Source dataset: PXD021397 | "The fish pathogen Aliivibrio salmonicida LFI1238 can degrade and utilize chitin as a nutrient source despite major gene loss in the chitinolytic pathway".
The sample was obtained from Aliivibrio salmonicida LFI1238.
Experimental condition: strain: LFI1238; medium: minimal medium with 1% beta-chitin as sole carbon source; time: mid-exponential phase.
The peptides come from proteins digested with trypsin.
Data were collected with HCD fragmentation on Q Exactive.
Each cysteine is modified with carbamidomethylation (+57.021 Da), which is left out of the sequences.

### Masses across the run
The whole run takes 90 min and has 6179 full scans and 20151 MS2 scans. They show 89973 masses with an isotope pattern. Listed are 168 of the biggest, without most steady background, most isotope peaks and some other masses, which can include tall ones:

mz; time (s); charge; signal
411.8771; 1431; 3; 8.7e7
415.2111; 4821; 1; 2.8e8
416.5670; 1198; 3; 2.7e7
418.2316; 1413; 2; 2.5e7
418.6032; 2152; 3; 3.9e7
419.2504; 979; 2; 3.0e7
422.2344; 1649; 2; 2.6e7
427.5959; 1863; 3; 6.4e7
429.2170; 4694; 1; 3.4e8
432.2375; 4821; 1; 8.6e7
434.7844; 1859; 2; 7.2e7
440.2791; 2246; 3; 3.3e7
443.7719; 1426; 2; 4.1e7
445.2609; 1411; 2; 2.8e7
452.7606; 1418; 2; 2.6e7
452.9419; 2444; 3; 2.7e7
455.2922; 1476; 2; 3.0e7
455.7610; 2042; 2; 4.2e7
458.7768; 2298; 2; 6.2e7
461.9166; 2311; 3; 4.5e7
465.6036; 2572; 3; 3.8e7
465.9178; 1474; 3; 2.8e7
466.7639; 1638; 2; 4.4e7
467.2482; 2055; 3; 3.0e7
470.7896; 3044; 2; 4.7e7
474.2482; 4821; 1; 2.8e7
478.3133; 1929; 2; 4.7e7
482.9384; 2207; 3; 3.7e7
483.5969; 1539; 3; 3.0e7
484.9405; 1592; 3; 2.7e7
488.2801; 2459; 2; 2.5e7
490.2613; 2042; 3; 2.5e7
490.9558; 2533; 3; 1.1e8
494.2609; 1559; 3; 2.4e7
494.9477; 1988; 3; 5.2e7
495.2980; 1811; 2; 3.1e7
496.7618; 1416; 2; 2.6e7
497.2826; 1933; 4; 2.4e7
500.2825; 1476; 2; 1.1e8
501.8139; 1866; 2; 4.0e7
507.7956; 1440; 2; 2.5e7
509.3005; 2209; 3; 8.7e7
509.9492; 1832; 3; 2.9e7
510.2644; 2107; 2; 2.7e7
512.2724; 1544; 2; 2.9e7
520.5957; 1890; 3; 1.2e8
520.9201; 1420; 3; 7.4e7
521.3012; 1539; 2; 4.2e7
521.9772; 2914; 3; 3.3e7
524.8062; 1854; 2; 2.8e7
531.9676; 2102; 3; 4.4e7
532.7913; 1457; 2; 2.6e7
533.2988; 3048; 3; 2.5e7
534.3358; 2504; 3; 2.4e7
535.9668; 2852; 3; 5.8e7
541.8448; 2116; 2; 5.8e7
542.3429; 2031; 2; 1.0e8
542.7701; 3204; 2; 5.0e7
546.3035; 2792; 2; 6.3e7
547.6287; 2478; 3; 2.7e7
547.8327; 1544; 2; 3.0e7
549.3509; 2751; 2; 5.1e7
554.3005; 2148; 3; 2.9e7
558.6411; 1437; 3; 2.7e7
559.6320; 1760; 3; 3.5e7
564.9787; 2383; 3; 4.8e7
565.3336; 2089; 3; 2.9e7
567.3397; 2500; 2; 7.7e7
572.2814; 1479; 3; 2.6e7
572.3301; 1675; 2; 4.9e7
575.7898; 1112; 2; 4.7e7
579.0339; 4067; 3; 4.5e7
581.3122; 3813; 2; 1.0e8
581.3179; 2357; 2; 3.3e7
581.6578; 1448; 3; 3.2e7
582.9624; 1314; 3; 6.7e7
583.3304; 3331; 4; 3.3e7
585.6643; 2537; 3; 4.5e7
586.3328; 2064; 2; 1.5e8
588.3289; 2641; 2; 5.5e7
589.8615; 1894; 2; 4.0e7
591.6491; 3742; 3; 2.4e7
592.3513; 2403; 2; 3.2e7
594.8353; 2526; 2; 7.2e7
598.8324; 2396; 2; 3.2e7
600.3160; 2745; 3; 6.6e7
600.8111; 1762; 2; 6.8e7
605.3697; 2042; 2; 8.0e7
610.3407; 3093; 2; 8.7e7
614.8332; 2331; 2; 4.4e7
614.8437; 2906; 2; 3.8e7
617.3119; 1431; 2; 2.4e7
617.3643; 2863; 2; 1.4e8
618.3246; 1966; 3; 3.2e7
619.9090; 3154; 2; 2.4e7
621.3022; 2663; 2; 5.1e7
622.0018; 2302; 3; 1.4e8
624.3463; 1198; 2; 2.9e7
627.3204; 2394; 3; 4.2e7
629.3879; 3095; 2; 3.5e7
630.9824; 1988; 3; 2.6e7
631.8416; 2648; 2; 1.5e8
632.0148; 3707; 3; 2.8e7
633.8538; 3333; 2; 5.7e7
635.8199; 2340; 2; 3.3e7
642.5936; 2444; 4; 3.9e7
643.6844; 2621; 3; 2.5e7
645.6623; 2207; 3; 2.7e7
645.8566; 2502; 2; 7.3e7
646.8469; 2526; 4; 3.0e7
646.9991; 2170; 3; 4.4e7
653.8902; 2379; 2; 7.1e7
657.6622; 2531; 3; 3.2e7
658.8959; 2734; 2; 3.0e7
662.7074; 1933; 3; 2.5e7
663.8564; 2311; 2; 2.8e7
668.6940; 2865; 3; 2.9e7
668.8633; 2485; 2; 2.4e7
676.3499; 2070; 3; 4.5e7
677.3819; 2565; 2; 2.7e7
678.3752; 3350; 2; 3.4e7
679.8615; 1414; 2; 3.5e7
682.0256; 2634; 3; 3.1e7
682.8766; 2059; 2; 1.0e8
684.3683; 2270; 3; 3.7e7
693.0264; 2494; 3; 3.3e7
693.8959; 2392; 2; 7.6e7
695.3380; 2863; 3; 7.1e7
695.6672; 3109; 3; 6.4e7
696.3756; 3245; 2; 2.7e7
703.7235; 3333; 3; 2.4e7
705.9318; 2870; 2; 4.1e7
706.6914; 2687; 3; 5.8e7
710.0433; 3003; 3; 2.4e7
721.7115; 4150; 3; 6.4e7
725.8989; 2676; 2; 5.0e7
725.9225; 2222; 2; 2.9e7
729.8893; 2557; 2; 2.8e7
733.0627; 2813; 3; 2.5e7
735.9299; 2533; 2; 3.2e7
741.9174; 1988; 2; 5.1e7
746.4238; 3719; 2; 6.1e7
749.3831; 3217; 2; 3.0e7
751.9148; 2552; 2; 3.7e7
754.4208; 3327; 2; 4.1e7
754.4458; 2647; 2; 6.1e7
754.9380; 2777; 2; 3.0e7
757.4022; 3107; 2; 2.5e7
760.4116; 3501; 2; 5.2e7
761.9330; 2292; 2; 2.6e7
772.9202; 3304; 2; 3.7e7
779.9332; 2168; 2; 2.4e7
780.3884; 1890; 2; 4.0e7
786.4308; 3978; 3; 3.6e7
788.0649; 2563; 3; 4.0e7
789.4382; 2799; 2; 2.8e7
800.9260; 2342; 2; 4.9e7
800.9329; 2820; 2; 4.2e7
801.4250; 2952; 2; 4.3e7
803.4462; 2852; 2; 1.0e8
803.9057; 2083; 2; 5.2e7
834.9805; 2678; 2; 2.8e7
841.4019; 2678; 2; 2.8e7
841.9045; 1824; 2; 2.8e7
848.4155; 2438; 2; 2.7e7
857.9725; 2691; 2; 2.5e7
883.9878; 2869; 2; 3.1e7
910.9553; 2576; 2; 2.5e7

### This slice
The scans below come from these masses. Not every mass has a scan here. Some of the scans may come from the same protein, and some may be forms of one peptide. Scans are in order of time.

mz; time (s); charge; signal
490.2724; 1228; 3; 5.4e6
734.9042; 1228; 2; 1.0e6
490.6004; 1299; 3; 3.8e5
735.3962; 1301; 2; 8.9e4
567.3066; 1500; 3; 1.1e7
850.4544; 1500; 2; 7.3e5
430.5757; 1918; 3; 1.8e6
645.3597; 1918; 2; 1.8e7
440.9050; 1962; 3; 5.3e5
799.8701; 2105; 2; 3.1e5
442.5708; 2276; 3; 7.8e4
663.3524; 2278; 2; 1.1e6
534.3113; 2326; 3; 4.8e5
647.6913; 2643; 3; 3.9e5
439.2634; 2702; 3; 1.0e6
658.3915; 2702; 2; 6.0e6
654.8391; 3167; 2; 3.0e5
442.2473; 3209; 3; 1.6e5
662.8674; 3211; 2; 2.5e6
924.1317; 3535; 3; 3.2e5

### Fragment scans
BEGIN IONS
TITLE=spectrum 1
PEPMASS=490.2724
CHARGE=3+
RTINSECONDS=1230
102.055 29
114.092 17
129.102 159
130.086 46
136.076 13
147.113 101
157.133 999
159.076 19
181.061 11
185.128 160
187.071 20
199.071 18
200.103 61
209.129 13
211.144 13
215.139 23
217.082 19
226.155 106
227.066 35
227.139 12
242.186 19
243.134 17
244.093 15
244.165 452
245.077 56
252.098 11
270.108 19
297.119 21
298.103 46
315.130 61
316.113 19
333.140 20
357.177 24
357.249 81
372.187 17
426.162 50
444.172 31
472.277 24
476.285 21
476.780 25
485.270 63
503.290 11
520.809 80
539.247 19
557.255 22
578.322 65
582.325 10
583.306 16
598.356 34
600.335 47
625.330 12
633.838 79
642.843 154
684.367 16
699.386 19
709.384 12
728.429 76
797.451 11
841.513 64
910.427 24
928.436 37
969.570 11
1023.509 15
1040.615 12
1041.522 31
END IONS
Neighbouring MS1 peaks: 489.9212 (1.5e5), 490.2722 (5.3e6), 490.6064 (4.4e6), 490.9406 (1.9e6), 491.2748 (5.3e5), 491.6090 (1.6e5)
Possible peptides:
  AIEDAQLKQDLPK - firm
Explained peaks: 147.113 -> y1, 244.165 -> y2, 357.249 -> y3, 472.277 -> y4, 600.335 -> y5, 728.429 -> y6, 841.513 -> y7, 969.570 -> y8, 1040.615 -> y9, 520.809 -> y9^2+, 578.322 -> y10^2+, 642.843 -> y11^2+, 699.386 -> y12^2+, 185.128 -> b2, 129.102 -> y1-H2O, 130.086 -> y1-NH3, 226.155 -> y2-H2O, 227.139 -> y2-NH3, 582.325 -> y5-H2O, 583.306 -> y5-NH3, 476.285 -> y8-H2O^2+, 476.780 -> y8-NH3^2+, 633.838 -> y11-H2O^2+, 157.133 -> a2, 159.076 -> int. DA-CO, 187.071 -> int. DA, 200.103 -> int. AQ, 211.144 -> int. LP, 215.139 -> int. IE-CO, 217.082 -> int. ED-CO, 227.066 -> int. ED-H2O, 242.186 -> int. LK, 243.134 -> int. IE, 244.093 -> int. QD, 245.077 -> int. ED, 298.103 -> int. EDA-H2O, 315.130 -> int. DAQ, 316.113 -> int. EDA, 357.177 -> int. QDL, 372.187 -> int. KQD, 444.172 -> int. EDAQ, 485.270 -> int. LKQD, 102.055 -> imm. E

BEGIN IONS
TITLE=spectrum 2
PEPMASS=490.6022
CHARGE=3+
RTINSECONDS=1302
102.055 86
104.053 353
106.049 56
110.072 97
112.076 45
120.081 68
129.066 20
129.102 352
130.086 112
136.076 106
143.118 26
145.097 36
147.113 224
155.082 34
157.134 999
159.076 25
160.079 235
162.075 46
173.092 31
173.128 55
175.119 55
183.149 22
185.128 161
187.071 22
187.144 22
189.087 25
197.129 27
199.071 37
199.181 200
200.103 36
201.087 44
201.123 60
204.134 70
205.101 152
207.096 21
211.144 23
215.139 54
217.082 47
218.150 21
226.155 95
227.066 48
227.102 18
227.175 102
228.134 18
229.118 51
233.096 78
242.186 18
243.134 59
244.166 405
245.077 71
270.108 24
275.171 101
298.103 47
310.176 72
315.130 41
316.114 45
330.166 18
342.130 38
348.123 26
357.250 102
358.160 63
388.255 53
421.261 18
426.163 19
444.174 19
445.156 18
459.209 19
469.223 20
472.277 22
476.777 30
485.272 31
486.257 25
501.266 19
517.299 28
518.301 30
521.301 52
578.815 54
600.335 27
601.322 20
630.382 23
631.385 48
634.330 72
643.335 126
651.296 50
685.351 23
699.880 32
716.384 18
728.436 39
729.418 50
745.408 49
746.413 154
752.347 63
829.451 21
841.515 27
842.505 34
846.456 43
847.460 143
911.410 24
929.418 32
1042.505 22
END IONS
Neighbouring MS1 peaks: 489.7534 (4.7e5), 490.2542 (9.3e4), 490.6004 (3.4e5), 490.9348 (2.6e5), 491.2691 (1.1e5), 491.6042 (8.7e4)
Relative to scan 1, the neutral mass is about 0.99 Da heavier. Recurring here: that scan's b2, y1, y2, y3, y4, y5, y6 and y7. Moved by the same mass, divided by the ion's charge: that scan's y9^2+ to 521.301, y10^2+ to 578.815, y11^2+ to 643.335, y12^2+ to 699.880.
Possible peptides:
  AIEDAQ(+0.98)LKQDLPK - good
  AIEDAQLKQ(+0.98)DLPK - speculative
Explained peaks under the best match: 147.113 -> y1, 244.166 -> y2, 357.250 -> y3, 472.277 -> y4, 600.335 -> y5, 728.436 -> y6, 841.515 -> y7, 421.261 -> y7^2+, 521.301 -> y9^2+, 578.815 -> y10^2+, 643.335 -> y11^2+, 699.880 -> y12^2+, 185.128 -> b2, 129.102 -> y1-H2O, 130.086 -> y1-NH3, 226.155 -> y2-H2O, 476.777 -> y8-H2O^2+, 634.330 -> y11-H2O^2+, 157.134 -> a2, 298.103 -> int. EDA-H2O, 316.114 -> int. EDA, 358.160 -> int. IED, 445.156 -> int. EDAQ(+0.98), 485.272 -> int. LKQD, 102.055 -> imm. E

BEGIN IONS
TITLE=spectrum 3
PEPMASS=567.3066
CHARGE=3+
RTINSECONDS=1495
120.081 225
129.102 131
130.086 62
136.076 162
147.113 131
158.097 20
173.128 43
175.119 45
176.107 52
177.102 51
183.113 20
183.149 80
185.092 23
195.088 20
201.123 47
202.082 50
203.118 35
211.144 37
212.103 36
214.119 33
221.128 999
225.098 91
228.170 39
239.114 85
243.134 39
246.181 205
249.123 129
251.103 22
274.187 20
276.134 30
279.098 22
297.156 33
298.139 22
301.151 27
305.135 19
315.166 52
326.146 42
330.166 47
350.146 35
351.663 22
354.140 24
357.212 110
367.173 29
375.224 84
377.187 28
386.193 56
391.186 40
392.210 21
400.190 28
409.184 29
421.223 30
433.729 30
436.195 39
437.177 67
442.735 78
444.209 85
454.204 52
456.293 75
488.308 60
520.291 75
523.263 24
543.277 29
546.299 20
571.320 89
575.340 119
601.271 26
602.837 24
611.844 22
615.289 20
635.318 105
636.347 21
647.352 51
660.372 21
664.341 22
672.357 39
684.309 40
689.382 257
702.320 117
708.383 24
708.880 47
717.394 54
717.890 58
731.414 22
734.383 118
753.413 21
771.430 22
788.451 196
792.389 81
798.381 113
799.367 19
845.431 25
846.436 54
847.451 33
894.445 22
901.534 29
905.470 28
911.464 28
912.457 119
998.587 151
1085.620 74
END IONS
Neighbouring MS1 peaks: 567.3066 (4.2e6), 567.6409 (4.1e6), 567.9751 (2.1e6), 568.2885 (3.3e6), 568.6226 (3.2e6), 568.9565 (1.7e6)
Possible peptides:
  TFQTHSPIVNSIEVK - firm
Explained peaks: 147.113 -> y1, 246.181 -> y2, 375.224 -> y3, 488.308 -> y4, 575.340 -> y5, 689.382 -> y6, 788.451 -> y7, 901.534 -> y8, 998.587 -> y9, 1085.620 -> y10, 611.844 -> y11^2+, 249.123 -> b2, 615.289 -> b5, 702.320 -> b6, 351.663 -> b6^2+, 799.367 -> b7, 400.190 -> b7^2+, 912.457 -> b8, 129.102 -> y1-H2O, 130.086 -> y1-NH3, 357.212 -> y3-H2O, 672.357 -> y6-NH3, 771.430 -> y7-NH3, 602.837 -> y11-H2O^2+, 717.394 -> y13-H2O^2+, 717.890 -> y13-NH3^2+, 684.309 -> b6-H2O, 391.186 -> b7-H2O^2+, 894.445 -> b8-H2O, 221.128 -> a2, 173.128 -> int. SI-CO, 183.113 -> int. SI-H2O, 183.149 -> int. PI-CO, 185.092 -> int. SP, 201.123 -> int. SI, 202.082 -> int. NS, 211.144 -> int. PI, 214.119 -> int. VN, 225.098 -> int. HS, 239.114 -> int. TH, 243.134 -> int. IE, 276.134 -> int. FQ, 297.156 -> int. NSI-H2O, 301.151 -> int. VNS, 315.166 -> int. NSI, 326.146 -> int. THS, 330.166 -> int. SIE, 367.173 -> int. QTH, 444.209 -> int. NSIE, 454.204 -> int. QTHS, 120.081 -> imm. F
Apparently also in the isolation window: VKQDSYAIYDVM(+15.99)VR [z=3] - 175.119 -> y1, 228.170 -> b2, 274.187 -> y2, 421.223 -> y3, 520.291 -> y4, 635.318 -> y5, 792.389 -> b7, 798.381 -> y6, 905.470 -> b8, 911.464 -> y7

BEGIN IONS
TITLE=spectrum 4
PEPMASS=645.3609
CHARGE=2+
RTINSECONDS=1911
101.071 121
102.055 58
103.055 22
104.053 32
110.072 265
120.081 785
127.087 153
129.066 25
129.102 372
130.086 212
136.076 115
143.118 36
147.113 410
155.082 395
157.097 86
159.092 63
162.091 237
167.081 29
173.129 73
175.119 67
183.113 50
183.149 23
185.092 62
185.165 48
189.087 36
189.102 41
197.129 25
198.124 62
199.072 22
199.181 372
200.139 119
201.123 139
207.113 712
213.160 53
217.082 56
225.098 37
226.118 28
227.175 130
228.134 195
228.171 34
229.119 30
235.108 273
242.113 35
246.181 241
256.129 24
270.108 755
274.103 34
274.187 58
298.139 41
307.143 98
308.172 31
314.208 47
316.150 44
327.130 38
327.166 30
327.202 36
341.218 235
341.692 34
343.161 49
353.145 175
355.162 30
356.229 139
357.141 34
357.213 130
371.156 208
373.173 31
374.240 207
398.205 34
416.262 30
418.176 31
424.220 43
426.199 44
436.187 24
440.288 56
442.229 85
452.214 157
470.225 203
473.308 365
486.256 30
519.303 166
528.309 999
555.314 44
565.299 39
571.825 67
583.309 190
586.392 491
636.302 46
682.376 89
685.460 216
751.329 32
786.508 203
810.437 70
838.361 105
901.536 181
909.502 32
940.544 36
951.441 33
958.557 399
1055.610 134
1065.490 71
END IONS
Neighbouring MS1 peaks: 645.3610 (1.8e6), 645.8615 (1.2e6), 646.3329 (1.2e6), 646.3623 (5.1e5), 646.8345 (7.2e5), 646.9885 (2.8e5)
Possible peptides:
  FSPGDTVIVQVK - firm
Explained peaks: 147.113 -> y1, 246.181 -> y2, 374.240 -> y3, 473.308 -> y4, 586.392 -> y5, 685.460 -> y6, 786.508 -> y7, 901.536 -> y8, 958.557 -> y9, 1055.610 -> y10, 528.309 -> y10^2+, 571.825 -> y11^2+, 235.108 -> b2, 129.102 -> y1-H2O, 130.086 -> y1-NH3, 228.171 -> y2-H2O, 356.229 -> y3-H2O, 357.213 -> y3-NH3, 940.544 -> y9-H2O, 519.303 -> y10-H2O^2+, 207.113 -> a2, 127.087 -> int. PG-CO, 155.082 -> int. PG, 157.097 -> int. SP-CO, 167.081 -> int. SP-H2O, 173.129 -> int. TV-CO, 183.113 -> int. TV-H2O, 185.092 -> int. SP, 185.165 -> int. VI-CO, 189.087 -> int. DT-CO, 199.072 -> int. DT-H2O, 200.139 -> int. VQ-CO, 201.123 -> int. TV, 213.160 -> int. VI, 217.082 -> int. DT, 228.134 -> int. VQ, 242.113 -> int. SPG, 270.108 -> int. PGD, 274.103 -> int. GDT, 298.139 -> int. DTV-H2O, 314.208 -> int. TVI, 316.150 -> int. DTV, 327.202 -> int. VQV, 357.141 -> int. SPGD, 371.156 -> int. PGDT, 373.173 -> int. GDTV, 440.288 -> int. VIVQ, 470.225 -> int. PGDTV, 583.309 -> int. PGDTVI, 101.071 -> imm. Q, 120.081 -> imm. F
Apparently also in the isolation window: LINLSDSLECK [z=2] - 227.175 -> b2, 307.143 -> y2, 341.218 -> b3, 436.187 -> y3, 636.302 -> y5, 751.329 -> y6, 838.361 -> y7, 951.441 -> y8, 1065.490 -> y9

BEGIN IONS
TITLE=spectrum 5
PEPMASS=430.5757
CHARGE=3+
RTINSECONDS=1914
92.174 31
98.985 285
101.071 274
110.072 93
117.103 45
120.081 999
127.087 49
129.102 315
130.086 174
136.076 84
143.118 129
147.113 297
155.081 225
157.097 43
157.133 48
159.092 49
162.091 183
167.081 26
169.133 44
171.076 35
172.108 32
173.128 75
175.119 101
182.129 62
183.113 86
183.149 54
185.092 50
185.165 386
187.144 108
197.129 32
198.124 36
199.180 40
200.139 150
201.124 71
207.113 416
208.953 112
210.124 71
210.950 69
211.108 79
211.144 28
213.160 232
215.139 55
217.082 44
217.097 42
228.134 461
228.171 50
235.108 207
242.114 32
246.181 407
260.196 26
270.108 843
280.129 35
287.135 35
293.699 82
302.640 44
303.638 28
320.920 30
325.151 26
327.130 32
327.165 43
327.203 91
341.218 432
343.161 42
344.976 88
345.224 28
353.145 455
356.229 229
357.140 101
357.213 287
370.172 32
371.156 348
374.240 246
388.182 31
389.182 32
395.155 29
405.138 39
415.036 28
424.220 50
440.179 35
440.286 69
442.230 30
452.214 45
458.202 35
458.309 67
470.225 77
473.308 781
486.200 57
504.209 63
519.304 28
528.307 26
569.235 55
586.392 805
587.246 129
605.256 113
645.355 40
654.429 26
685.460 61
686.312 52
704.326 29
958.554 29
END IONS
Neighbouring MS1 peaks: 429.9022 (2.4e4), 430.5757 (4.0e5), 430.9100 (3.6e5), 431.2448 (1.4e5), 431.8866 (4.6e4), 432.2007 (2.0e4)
The same neutral mass as scan 4, at another charge and at about the same time. Shared peaks include that scan's y1, y2, y3, y4, y5, y6, y9 and y10^2+.
Possible peptides:
  FSPGDTVIVQVK - firm
Explained peaks: 147.113 -> y1, 246.181 -> y2, 374.240 -> y3, 473.308 -> y4, 586.392 -> y5, 293.699 -> y5^2+, 685.460 -> y6, 958.554 -> y9, 528.307 -> y10^2+, 235.108 -> b2, 389.182 -> b4, 504.209 -> b5, 605.256 -> b6, 704.326 -> b7, 129.102 -> y1-H2O, 130.086 -> y1-NH3, 228.171 -> y2-H2O, 356.229 -> y3-H2O, 357.213 -> y3-NH3, 519.304 -> y10-H2O^2+, 217.097 -> b2-H2O, 486.200 -> b5-H2O, 587.246 -> b6-H2O, 686.312 -> b7-H2O, 207.113 -> a2, 645.355 -> precursor^2+, 242.114 -> int. SPG, 270.108 -> int. PGD, 327.203 -> int. VQV, 341.218 -> int. IVQ, 357.140 -> int. SPGD, 371.156 -> int. PGDT, 440.286 -> int. VIVQ, 470.225 -> int. PGDTV, 101.071 -> imm. Q, 120.081 -> imm. F

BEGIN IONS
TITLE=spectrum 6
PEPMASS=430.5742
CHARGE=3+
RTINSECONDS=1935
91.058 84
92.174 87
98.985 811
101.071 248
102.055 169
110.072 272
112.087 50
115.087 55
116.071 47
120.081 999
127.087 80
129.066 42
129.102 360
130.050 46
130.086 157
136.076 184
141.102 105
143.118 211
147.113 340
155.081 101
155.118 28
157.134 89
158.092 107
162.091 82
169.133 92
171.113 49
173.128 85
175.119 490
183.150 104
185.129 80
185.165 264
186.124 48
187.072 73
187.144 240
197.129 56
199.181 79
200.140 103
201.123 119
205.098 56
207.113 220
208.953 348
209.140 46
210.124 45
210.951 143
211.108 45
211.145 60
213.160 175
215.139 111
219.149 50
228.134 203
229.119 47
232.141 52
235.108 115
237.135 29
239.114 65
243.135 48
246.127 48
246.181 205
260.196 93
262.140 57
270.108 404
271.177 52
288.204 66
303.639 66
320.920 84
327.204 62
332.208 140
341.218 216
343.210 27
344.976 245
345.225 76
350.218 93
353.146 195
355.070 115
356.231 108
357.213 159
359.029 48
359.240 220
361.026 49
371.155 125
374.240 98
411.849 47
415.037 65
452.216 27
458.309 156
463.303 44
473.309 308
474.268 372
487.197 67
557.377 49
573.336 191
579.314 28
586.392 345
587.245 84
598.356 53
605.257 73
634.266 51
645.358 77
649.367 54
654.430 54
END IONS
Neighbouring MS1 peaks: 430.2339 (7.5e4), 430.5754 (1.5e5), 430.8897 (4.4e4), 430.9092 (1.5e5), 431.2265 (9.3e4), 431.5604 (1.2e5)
Same precursor as scan 5 and at about the same time. Shared peaks include that scan's b2, b6, y1, y2, y3, y4 and y5.
Possible peptides:
  FSPGDTVIVQVK - firm
Explained peaks: 147.113 -> y1, 246.181 -> y2, 374.240 -> y3, 473.309 -> y4, 586.392 -> y5, 235.108 -> b2, 605.257 -> b6, 129.102 -> y1-H2O, 130.086 -> y1-NH3, 356.231 -> y3-H2O, 357.213 -> y3-NH3, 587.245 -> b6-H2O, 207.113 -> a2, 645.358 -> precursor^2+, 270.108 -> int. PGD, 327.204 -> int. VQV, 341.218 -> int. IVQ, 371.155 -> int. PGDT, 101.071 -> imm. Q, 120.081 -> imm. F

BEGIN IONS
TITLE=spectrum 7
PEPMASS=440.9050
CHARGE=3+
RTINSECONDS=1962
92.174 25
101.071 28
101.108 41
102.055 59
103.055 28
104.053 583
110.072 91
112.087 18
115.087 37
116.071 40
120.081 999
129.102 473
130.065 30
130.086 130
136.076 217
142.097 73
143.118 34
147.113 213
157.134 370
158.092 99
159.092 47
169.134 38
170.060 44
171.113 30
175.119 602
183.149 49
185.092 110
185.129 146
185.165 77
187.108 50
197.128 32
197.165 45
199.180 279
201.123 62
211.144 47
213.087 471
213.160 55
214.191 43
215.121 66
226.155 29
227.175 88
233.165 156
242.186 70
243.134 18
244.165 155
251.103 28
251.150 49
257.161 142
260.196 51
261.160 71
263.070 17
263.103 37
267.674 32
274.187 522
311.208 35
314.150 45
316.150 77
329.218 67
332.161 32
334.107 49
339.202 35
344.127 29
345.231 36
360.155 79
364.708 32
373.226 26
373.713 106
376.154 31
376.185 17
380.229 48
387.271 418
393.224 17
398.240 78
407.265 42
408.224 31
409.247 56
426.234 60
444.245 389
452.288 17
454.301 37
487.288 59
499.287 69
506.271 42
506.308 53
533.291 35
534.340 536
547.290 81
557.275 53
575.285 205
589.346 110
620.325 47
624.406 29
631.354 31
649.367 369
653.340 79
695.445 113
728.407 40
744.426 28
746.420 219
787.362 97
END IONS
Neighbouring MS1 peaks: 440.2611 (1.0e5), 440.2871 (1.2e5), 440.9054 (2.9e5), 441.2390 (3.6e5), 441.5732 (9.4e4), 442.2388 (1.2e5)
Possible peptides:
  KLSDMPDFIVR - firm
Explained peaks: 175.119 -> y1, 274.187 -> y2, 387.271 -> y3, 534.340 -> y4, 267.674 -> y4^2+, 649.367 -> y5, 746.420 -> y6, 373.713 -> y6^2+, 242.186 -> b2, 329.218 -> b3, 444.245 -> b4, 575.285 -> b5, 787.362 -> b7, 158.092 -> y1-NH3, 257.161 -> y2-NH3, 631.354 -> y5-H2O, 728.407 -> y6-H2O, 364.708 -> y6-H2O^2+, 311.208 -> b3-H2O, 426.234 -> b4-H2O, 557.275 -> b5-H2O, 101.108 -> a1, 214.191 -> a2, 547.290 -> a5, 185.092 -> int. PD-CO, 185.165 -> int. IV-CO, 201.123 -> int. LS, 213.087 -> int. PD, 213.160 -> int. IV, 233.165 -> int. FI-CO, 261.160 -> int. FI, 263.103 -> int. DF, 316.150 -> int. LSD, 334.107 -> int. SDM, 344.127 -> int. DMP, 360.155 -> int. PDF, 376.185 -> int. DFI, 104.053 -> imm. M, 112.087 -> imm. R-NH3, 120.081 -> imm. F

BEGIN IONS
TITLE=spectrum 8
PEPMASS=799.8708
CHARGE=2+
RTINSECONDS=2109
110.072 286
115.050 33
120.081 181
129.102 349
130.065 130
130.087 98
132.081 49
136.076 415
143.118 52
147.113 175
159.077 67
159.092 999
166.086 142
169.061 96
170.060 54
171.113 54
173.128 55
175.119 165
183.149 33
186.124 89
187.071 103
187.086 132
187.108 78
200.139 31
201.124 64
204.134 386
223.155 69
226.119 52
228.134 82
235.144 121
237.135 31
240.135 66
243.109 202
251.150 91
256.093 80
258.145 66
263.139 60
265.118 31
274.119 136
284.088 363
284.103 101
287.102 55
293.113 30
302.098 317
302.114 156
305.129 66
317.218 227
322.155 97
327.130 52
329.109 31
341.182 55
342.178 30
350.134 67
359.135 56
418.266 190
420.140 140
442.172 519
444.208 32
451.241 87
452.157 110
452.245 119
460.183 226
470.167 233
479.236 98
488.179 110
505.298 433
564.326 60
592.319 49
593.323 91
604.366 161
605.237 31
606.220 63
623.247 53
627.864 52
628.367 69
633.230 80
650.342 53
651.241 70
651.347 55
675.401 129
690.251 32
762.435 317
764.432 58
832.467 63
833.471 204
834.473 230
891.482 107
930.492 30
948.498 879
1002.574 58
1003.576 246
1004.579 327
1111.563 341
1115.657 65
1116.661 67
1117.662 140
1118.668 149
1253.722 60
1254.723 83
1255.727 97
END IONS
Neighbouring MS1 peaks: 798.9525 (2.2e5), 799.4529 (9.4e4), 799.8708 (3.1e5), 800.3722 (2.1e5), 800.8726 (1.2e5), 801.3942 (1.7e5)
Possible peptides:
  EGDWYGESAVSTLGK - firm
Explained peaks: 147.113 -> y1, 204.134 -> y2, 317.218 -> y3, 418.266 -> y4, 505.298 -> y5, 604.366 -> y6, 675.401 -> y7, 762.435 -> y8, 891.482 -> y9, 948.498 -> y10, 1111.563 -> y11, 187.071 -> b2, 302.098 -> b3, 488.179 -> b4, 651.241 -> b5, 129.102 -> y1-H2O, 130.087 -> y1-NH3, 186.124 -> y2-H2O, 187.108 -> y2-NH3, 930.492 -> y10-H2O, 169.061 -> b2-H2O, 284.088 -> b3-H2O, 470.167 -> b4-H2O, 633.230 -> b5-H2O, 690.251 -> b6-H2O, 159.077 -> a2, 460.183 -> a4, 623.247 -> a5, 143.118 -> int. AV-CO, 171.113 -> int. AV, 240.135 -> int. SAV-H2O, 258.145 -> int. SAV, 274.119 -> int. DW-CO, 302.114 -> int. DW, 350.134 -> int. YGE, 359.135 -> int. GDW, 136.076 -> imm. Y, 159.092 -> imm. W

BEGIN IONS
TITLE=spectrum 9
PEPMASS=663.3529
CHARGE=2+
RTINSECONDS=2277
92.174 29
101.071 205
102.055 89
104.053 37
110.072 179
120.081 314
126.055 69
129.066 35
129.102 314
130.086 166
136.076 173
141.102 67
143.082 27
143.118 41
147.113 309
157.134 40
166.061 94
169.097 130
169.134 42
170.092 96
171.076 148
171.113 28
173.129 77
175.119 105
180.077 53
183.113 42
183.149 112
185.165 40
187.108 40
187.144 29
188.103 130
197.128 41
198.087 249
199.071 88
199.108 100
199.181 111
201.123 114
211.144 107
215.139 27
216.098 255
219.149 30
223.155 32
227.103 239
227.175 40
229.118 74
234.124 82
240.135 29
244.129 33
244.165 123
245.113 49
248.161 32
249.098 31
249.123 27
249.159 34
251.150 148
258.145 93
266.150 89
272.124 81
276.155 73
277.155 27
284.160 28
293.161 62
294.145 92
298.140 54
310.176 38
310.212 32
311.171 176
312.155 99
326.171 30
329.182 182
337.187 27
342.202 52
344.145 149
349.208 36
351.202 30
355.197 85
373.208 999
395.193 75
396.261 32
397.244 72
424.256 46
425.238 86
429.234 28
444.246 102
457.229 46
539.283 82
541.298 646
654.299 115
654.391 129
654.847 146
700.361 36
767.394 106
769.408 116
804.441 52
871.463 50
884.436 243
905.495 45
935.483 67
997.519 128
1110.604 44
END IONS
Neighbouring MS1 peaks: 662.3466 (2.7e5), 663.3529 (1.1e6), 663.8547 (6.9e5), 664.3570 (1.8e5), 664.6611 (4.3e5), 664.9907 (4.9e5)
Possible peptides:
  QSLLDDIPAPEK - firm
Explained peaks: 147.113 -> y1, 276.155 -> y2, 373.208 -> y3, 444.246 -> y4, 541.298 -> y5, 769.408 -> y7, 884.436 -> y8, 997.519 -> y9, 1110.604 -> y10, 216.098 -> b2, 329.182 -> b3, 129.102 -> y1-H2O, 130.086 -> y1-NH3, 258.145 -> y2-H2O, 355.197 -> y3-H2O, 198.087 -> b2-H2O, 199.071 -> b2-NH3, 311.171 -> b3-H2O, 312.155 -> b3-NH3, 424.256 -> b4-H2O, 425.238 -> b4-NH3, 539.283 -> b5-H2O, 767.394 -> b7-H2O, 935.483 -> b9-H2O, 101.071 -> a1, 188.103 -> a2, 141.102 -> int. PA-CO, 169.097 -> int. PA, 173.129 -> int. SL-CO, 183.113 -> int. SL-H2O, 183.149 -> int. IP-CO, 199.108 -> int. PE-CO, 199.181 -> int. LL-CO, 201.123 -> int. SL, 211.144 -> int. IP, 227.103 -> int. PE, 227.175 -> int. LL, 229.118 -> int. LD, 266.150 -> int. PAP, 298.140 -> int. APE, 326.171 -> int. DIP, 342.202 -> int. LLD, 344.145 -> int. LDD, 395.193 -> int. PAPE, 429.234 -> int. SLLD, 457.229 -> int. LLDD, 102.055 -> imm. E

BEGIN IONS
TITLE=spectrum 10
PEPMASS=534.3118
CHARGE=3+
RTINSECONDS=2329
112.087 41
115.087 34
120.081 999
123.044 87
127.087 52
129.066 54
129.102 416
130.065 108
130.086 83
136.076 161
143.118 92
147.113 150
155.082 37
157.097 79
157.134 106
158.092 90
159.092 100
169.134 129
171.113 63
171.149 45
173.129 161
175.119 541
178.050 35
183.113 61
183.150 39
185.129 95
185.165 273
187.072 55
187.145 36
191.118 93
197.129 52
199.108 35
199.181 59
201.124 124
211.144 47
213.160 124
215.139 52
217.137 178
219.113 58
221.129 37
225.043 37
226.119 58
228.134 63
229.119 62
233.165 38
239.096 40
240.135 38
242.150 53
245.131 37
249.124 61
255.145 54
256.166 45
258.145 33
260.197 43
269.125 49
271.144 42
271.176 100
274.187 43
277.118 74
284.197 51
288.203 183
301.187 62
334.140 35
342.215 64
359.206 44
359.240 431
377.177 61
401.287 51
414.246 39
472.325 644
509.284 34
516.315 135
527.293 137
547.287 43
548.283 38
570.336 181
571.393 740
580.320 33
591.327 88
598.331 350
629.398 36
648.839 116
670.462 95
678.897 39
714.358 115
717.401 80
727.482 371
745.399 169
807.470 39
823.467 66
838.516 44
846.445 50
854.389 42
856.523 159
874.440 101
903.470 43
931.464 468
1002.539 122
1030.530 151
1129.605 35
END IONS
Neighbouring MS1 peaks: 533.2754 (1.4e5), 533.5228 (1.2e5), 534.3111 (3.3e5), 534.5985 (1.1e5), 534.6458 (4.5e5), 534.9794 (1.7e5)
Possible peptides:
  ERLQAFEGVVIAIR - firm
Explained peaks: 175.119 -> y1, 288.203 -> y2, 359.240 -> y3, 472.325 -> y4, 571.393 -> y5, 670.462 -> y6, 727.482 -> y7, 856.523 -> y8, 527.293 -> b4, 598.331 -> b5, 745.399 -> b6, 874.440 -> b7, 931.464 -> b8, 1030.530 -> b9, 1129.605 -> b10, 158.092 -> y1-NH3, 271.176 -> y2-NH3, 342.215 -> y3-NH3, 838.516 -> y8-H2O, 269.125 -> b2-NH3, 191.118 -> b3-H2O^2+, 509.284 -> b4-H2O, 255.145 -> b4-H2O^2+, 580.320 -> b5-H2O, 570.336 -> a5, 717.401 -> a6, 846.445 -> a7, 903.470 -> a8, 1002.539 -> a9, 129.102 -> int. GV-CO, 157.097 -> int. GV, 157.134 -> int. IA-CO, 185.129 -> int. IA, 185.165 -> int. VI-CO, 187.072 -> int. EG, 213.160 -> int. VI, 219.113 -> int. AF, 242.150 -> int. LQ, 249.124 -> int. FE-CO, 256.166 -> int. GVV, 277.118 -> int. FE, 284.197 -> int. VIA, 334.140 -> int. FEG, 112.087 -> imm. R-NH3, 120.081 -> imm. F

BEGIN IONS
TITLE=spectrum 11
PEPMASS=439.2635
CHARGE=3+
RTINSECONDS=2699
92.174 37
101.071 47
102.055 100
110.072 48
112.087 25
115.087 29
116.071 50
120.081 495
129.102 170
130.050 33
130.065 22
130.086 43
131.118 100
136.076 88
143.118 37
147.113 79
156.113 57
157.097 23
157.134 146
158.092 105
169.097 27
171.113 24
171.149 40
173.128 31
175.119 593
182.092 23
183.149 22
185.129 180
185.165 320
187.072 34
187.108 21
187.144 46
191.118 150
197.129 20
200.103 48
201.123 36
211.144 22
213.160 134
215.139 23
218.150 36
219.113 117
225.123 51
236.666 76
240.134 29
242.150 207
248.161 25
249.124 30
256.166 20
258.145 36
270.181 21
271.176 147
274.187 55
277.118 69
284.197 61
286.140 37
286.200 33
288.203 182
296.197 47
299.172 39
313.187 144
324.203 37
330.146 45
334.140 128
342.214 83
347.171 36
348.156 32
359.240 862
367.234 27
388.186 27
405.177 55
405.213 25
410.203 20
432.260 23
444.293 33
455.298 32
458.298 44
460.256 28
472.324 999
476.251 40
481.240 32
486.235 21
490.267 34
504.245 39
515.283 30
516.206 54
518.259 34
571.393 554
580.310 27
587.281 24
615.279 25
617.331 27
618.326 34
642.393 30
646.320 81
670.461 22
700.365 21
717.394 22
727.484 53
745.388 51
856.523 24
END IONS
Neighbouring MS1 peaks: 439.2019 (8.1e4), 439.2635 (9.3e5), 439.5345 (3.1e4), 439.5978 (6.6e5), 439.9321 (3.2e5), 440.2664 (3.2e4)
Compared with scan 10, this peptide measures about 285.14 Da lighter. Shared peaks include that scan's y1, y2, y3, y4, y5, y6, y7 and y8. Shifted by that mass: that scan's b4 to 242.150 (b2 here), b5 to 313.187 (b3 here), b6 to 460.256 (b4 here), b8 to 646.320 (b6 here), b9 to 745.388 (b7 here).
Possible peptides:
  LQAFEGVVIAIR - firm
Explained peaks: 175.119 -> y1, 288.203 -> y2, 359.240 -> y3, 472.324 -> y4, 236.666 -> y4^2+, 571.393 -> y5, 286.200 -> y5^2+, 670.461 -> y6, 727.484 -> y7, 856.523 -> y8, 242.150 -> b2, 313.187 -> b3, 460.256 -> b4, 646.320 -> b6, 745.388 -> b7, 158.092 -> y1-NH3, 271.176 -> y2-NH3, 342.214 -> y3-NH3, 455.298 -> y4-NH3, 225.123 -> b2-NH3, 432.260 -> a4, 618.326 -> a6, 717.394 -> a7, 129.102 -> int. GV-CO, 157.097 -> int. GV, 157.134 -> int. IA-CO, 185.129 -> int. IA, 185.165 -> int. VI-CO, 187.072 -> int. EG, 191.118 -> int. AF-CO, 200.103 -> int. QA, 213.160 -> int. VI, 219.113 -> int. AF, 249.124 -> int. FE-CO, 256.166 -> int. GVV, 277.118 -> int. FE, 284.197 -> int. VIA, 286.140 -> int. EGV, 330.146 -> int. AFE-H2O, 334.140 -> int. FEG, 347.171 -> int. QAF, 348.156 -> int. AFE, 405.177 -> int. AFEG, 101.071 -> imm. Q, 102.055 -> imm. E, 112.087 -> imm. R-NH3, 120.081 -> imm. F

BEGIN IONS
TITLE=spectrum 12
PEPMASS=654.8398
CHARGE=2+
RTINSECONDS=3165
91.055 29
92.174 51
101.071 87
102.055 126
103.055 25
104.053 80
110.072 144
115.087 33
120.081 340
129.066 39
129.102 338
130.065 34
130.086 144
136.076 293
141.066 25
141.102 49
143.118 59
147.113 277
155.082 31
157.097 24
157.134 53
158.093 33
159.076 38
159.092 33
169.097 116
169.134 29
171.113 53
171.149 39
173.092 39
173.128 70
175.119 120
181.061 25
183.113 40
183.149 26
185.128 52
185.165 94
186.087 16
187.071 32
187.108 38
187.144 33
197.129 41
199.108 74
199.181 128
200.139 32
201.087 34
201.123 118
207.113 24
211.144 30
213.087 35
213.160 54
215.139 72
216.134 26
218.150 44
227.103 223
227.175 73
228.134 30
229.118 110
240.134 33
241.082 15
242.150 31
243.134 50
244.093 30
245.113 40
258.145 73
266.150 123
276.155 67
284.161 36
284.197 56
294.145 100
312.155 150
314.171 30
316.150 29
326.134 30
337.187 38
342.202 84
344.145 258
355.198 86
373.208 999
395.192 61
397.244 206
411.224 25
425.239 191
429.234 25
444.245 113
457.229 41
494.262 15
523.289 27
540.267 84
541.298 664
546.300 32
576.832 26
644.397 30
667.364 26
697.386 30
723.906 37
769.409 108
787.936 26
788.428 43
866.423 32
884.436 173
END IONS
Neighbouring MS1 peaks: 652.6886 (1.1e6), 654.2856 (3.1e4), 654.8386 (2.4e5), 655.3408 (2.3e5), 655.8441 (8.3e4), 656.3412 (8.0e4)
Against scan 9, the neutral mass is about 17.03 Da lighter. Shared peaks include that scan's y1, y2, y3, y4, y5, y7 and y8. Shifted by that mass: scan 9's b3 to 312.155.
Possible peptides:
  (-17.03)-QSLLDDIPAPEK - firm
Explained peaks: 147.113 -> y1, 276.155 -> y2, 373.208 -> y3, 444.245 -> y4, 541.298 -> y5, 769.409 -> y7, 884.436 -> y8, 312.155 -> b3, 425.239 -> b4, 540.267 -> b5, 129.102 -> y1-H2O, 130.086 -> y1-NH3, 258.145 -> y2-H2O, 355.198 -> y3-H2O, 523.289 -> y5-H2O, 866.423 -> y8-H2O, 181.061 -> b2-H2O, 294.145 -> b3-H2O, 284.161 -> a3, 397.244 -> a4, 266.150 -> int. PAP, 342.202 -> int. LLD, 344.145 -> int. LDD, 395.192 -> int. PAPE, 429.234 -> int. SLLD, 457.229 -> int. LLDD, 101.071 -> imm. Q, 102.055 -> imm. E

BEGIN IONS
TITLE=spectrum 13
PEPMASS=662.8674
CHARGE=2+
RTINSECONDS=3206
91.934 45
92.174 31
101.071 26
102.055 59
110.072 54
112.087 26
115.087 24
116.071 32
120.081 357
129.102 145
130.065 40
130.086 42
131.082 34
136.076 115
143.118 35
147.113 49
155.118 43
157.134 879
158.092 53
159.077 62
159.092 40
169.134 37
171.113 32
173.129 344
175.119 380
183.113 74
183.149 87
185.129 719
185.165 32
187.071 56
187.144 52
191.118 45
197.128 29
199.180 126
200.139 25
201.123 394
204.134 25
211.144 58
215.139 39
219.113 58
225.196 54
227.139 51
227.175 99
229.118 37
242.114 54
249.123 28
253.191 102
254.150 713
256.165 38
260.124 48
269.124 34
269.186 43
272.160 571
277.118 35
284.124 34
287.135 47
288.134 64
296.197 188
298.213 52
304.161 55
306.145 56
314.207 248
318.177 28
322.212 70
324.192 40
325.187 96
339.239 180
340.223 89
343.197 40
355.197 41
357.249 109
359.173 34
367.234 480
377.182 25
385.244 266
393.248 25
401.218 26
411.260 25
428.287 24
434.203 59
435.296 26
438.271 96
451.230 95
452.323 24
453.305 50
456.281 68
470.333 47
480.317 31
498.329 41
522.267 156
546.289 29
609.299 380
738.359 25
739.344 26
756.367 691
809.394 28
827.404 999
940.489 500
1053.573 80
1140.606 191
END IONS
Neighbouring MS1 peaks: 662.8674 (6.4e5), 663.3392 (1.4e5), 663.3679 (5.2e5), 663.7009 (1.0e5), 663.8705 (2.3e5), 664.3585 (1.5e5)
Possible peptides:
  ALSLLAFSAFER - firm
Explained peaks: 175.119 -> y1, 304.161 -> y2, 451.230 -> y3, 522.267 -> y4, 609.299 -> y5, 756.367 -> y6, 827.404 -> y7, 940.489 -> y8, 1053.573 -> y9, 1140.606 -> y10, 185.129 -> b2, 272.160 -> b3, 385.244 -> b4, 498.329 -> b5, 158.092 -> y1-NH3, 287.135 -> y2-NH3, 434.203 -> y3-NH3, 738.359 -> y6-H2O, 739.344 -> y6-NH3, 809.394 -> y7-H2O, 254.150 -> b3-H2O, 367.234 -> b4-H2O, 480.317 -> b5-H2O, 157.134 -> a2, 357.249 -> a4, 470.333 -> a5, 131.082 -> int. SA-CO, 159.077 -> int. SA, 173.129 -> int. LS-CO, 183.113 -> int. LS-H2O, 191.118 -> int. AF-CO, 199.180 -> int. LL-CO, 201.123 -> int. LS, 219.113 -> int. AF, 227.175 -> int. LL, 249.123 -> int. FE-CO, 277.118 -> int. FE, 288.134 -> int. AFS-H2O, 296.197 -> int. LSL-H2O, 298.213 -> int. LLA, 306.145 -> int. AFS, 314.207 -> int. LSL, 377.182 -> int. AFSA, 102.055 -> imm. E, 112.087 -> imm. R-NH3, 120.081 -> imm. F

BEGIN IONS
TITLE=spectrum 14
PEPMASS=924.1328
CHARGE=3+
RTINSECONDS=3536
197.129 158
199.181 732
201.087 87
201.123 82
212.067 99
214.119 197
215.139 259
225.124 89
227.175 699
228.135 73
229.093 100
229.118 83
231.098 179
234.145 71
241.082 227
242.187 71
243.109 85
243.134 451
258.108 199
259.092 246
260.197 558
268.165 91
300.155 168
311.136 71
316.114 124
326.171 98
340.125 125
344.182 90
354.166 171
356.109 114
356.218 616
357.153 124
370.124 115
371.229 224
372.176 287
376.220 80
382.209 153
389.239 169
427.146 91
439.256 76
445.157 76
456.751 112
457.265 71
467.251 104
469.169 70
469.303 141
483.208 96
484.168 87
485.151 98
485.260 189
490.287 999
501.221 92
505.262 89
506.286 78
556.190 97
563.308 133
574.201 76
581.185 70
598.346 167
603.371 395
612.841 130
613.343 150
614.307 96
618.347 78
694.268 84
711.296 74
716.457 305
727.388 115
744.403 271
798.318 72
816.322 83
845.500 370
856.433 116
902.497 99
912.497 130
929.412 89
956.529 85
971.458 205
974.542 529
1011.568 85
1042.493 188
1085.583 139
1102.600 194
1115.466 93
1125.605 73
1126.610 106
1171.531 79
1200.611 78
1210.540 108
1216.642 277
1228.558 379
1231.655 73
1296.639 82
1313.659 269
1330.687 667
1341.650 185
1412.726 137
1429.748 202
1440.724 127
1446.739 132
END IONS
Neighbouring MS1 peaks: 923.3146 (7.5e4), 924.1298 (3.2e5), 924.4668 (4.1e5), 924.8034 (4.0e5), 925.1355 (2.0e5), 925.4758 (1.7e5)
Possible peptides:
  LLELEEEDAEGLVNNQEELITELK - firm
Explained peaks: 260.197 -> y2, 389.239 -> y3, 490.287 -> y4, 603.371 -> y5, 716.457 -> y6, 845.500 -> y7, 974.542 -> y8, 1102.600 -> y9, 1216.642 -> y10, 1330.687 -> y11, 1429.748 -> y12, 227.175 -> b2, 356.218 -> b3, 469.303 -> b4, 598.346 -> b5, 727.388 -> b6, 856.433 -> b7, 971.458 -> b8, 1042.493 -> b9, 1171.531 -> b10, 1228.558 -> b11, 1341.650 -> b12, 1440.724 -> b13, 242.187 -> y2-H2O, 371.229 -> y3-H2O, 956.529 -> y8-H2O, 1085.583 -> y9-NH3, 1313.659 -> y11-NH3, 1412.726 -> y12-NH3, 1210.540 -> b11-H2O, 199.181 -> a2, 197.129 -> int. IT-H2O, 201.087 -> int. AE, 214.119 -> int. VN, 215.139 -> int. IT, 225.124 -> int. LE-H2O, 229.093 -> int. NN, 231.098 -> int. TE, 241.082 -> int. EE-H2O, 243.109 -> int. NQ, 243.134 -> int. LE, 258.108 -> int. QE, 259.092 -> int. EE, 300.155 -> int. EGL, 316.114 -> int. EDA, 326.171 -> int. ITE-H2O, 344.182 -> int. ITE, 354.166 -> int. ELE-H2O, 357.153 -> int. NNQ, 372.176 -> int. ELE, 445.157 -> int. EEDA, 457.265 -> int. ELIT, 485.260 -> int. LELE, 501.221 -> int. ELEE

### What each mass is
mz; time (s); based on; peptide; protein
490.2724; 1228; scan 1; AIEDAQLKQDLPK; rplS
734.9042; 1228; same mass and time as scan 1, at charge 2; AIEDAQLKQDLPK; rplS
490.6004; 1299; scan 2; AIEDAQ(+0.98)LKQDLPK (site uncertain); rplS
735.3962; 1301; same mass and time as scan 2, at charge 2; AIEDAQ(+0.98)LKQDLPK (site uncertain); rplS
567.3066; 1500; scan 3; TFQTHSPIVNSIEVK; rplS
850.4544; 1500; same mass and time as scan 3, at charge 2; TFQTHSPIVNSIEVK; rplS
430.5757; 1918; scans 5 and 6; FSPGDTVIVQVK; rplS
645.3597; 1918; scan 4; FSPGDTVIVQVK; rplS
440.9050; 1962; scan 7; KLSDMPDFIVR; Cytochrome c-type biogenesis protein (B6EJ31)
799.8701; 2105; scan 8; EGDWYGESAVSTLGK; Cytochrome c-type biogenesis protein (B6EJ31)
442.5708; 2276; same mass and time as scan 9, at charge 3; QSLLDDIPAPEK; Cytochrome c-type biogenesis protein (B6EJ31)
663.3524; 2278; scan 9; QSLLDDIPAPEK; Cytochrome c-type biogenesis protein (B6EJ31)
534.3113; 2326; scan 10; ERLQAFEGVVIAIR; rplS
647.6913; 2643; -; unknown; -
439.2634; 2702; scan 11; LQAFEGVVIAIR; rplS
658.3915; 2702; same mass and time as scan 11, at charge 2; LQAFEGVVIAIR; rplS
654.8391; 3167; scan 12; (-17.03)-QSLLDDIPAPEK; Cytochrome c-type biogenesis protein (B6EJ31)
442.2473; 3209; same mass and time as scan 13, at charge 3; ALSLLAFSAFER; Cytochrome c-type biogenesis protein (B6EJ31)
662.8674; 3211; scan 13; ALSLLAFSAFER; Cytochrome c-type biogenesis protein (B6EJ31)
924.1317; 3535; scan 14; LLELEEEDAEGLVNNQEELITELK; Cytochrome c-type biogenesis protein (B6EJ31)

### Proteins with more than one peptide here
- Scans 1, 2, 3, 4, 5, 6, 10 and 11: 5 peptides of Large ribosomal subunit protein bL19 (rplS, B6EGC2). These scans cover residues 7-31, 38-51 and 73-87 of its 117 residues.
- Scans 7, 8, 9, 12, 13 and 14: 5 peptides of Cytochrome c-type biogenesis protein (VSAL_I2273, B6EJ31). These scans cover residues 47-82, 239-250, 357-367 and 380-394 of its 404 residues.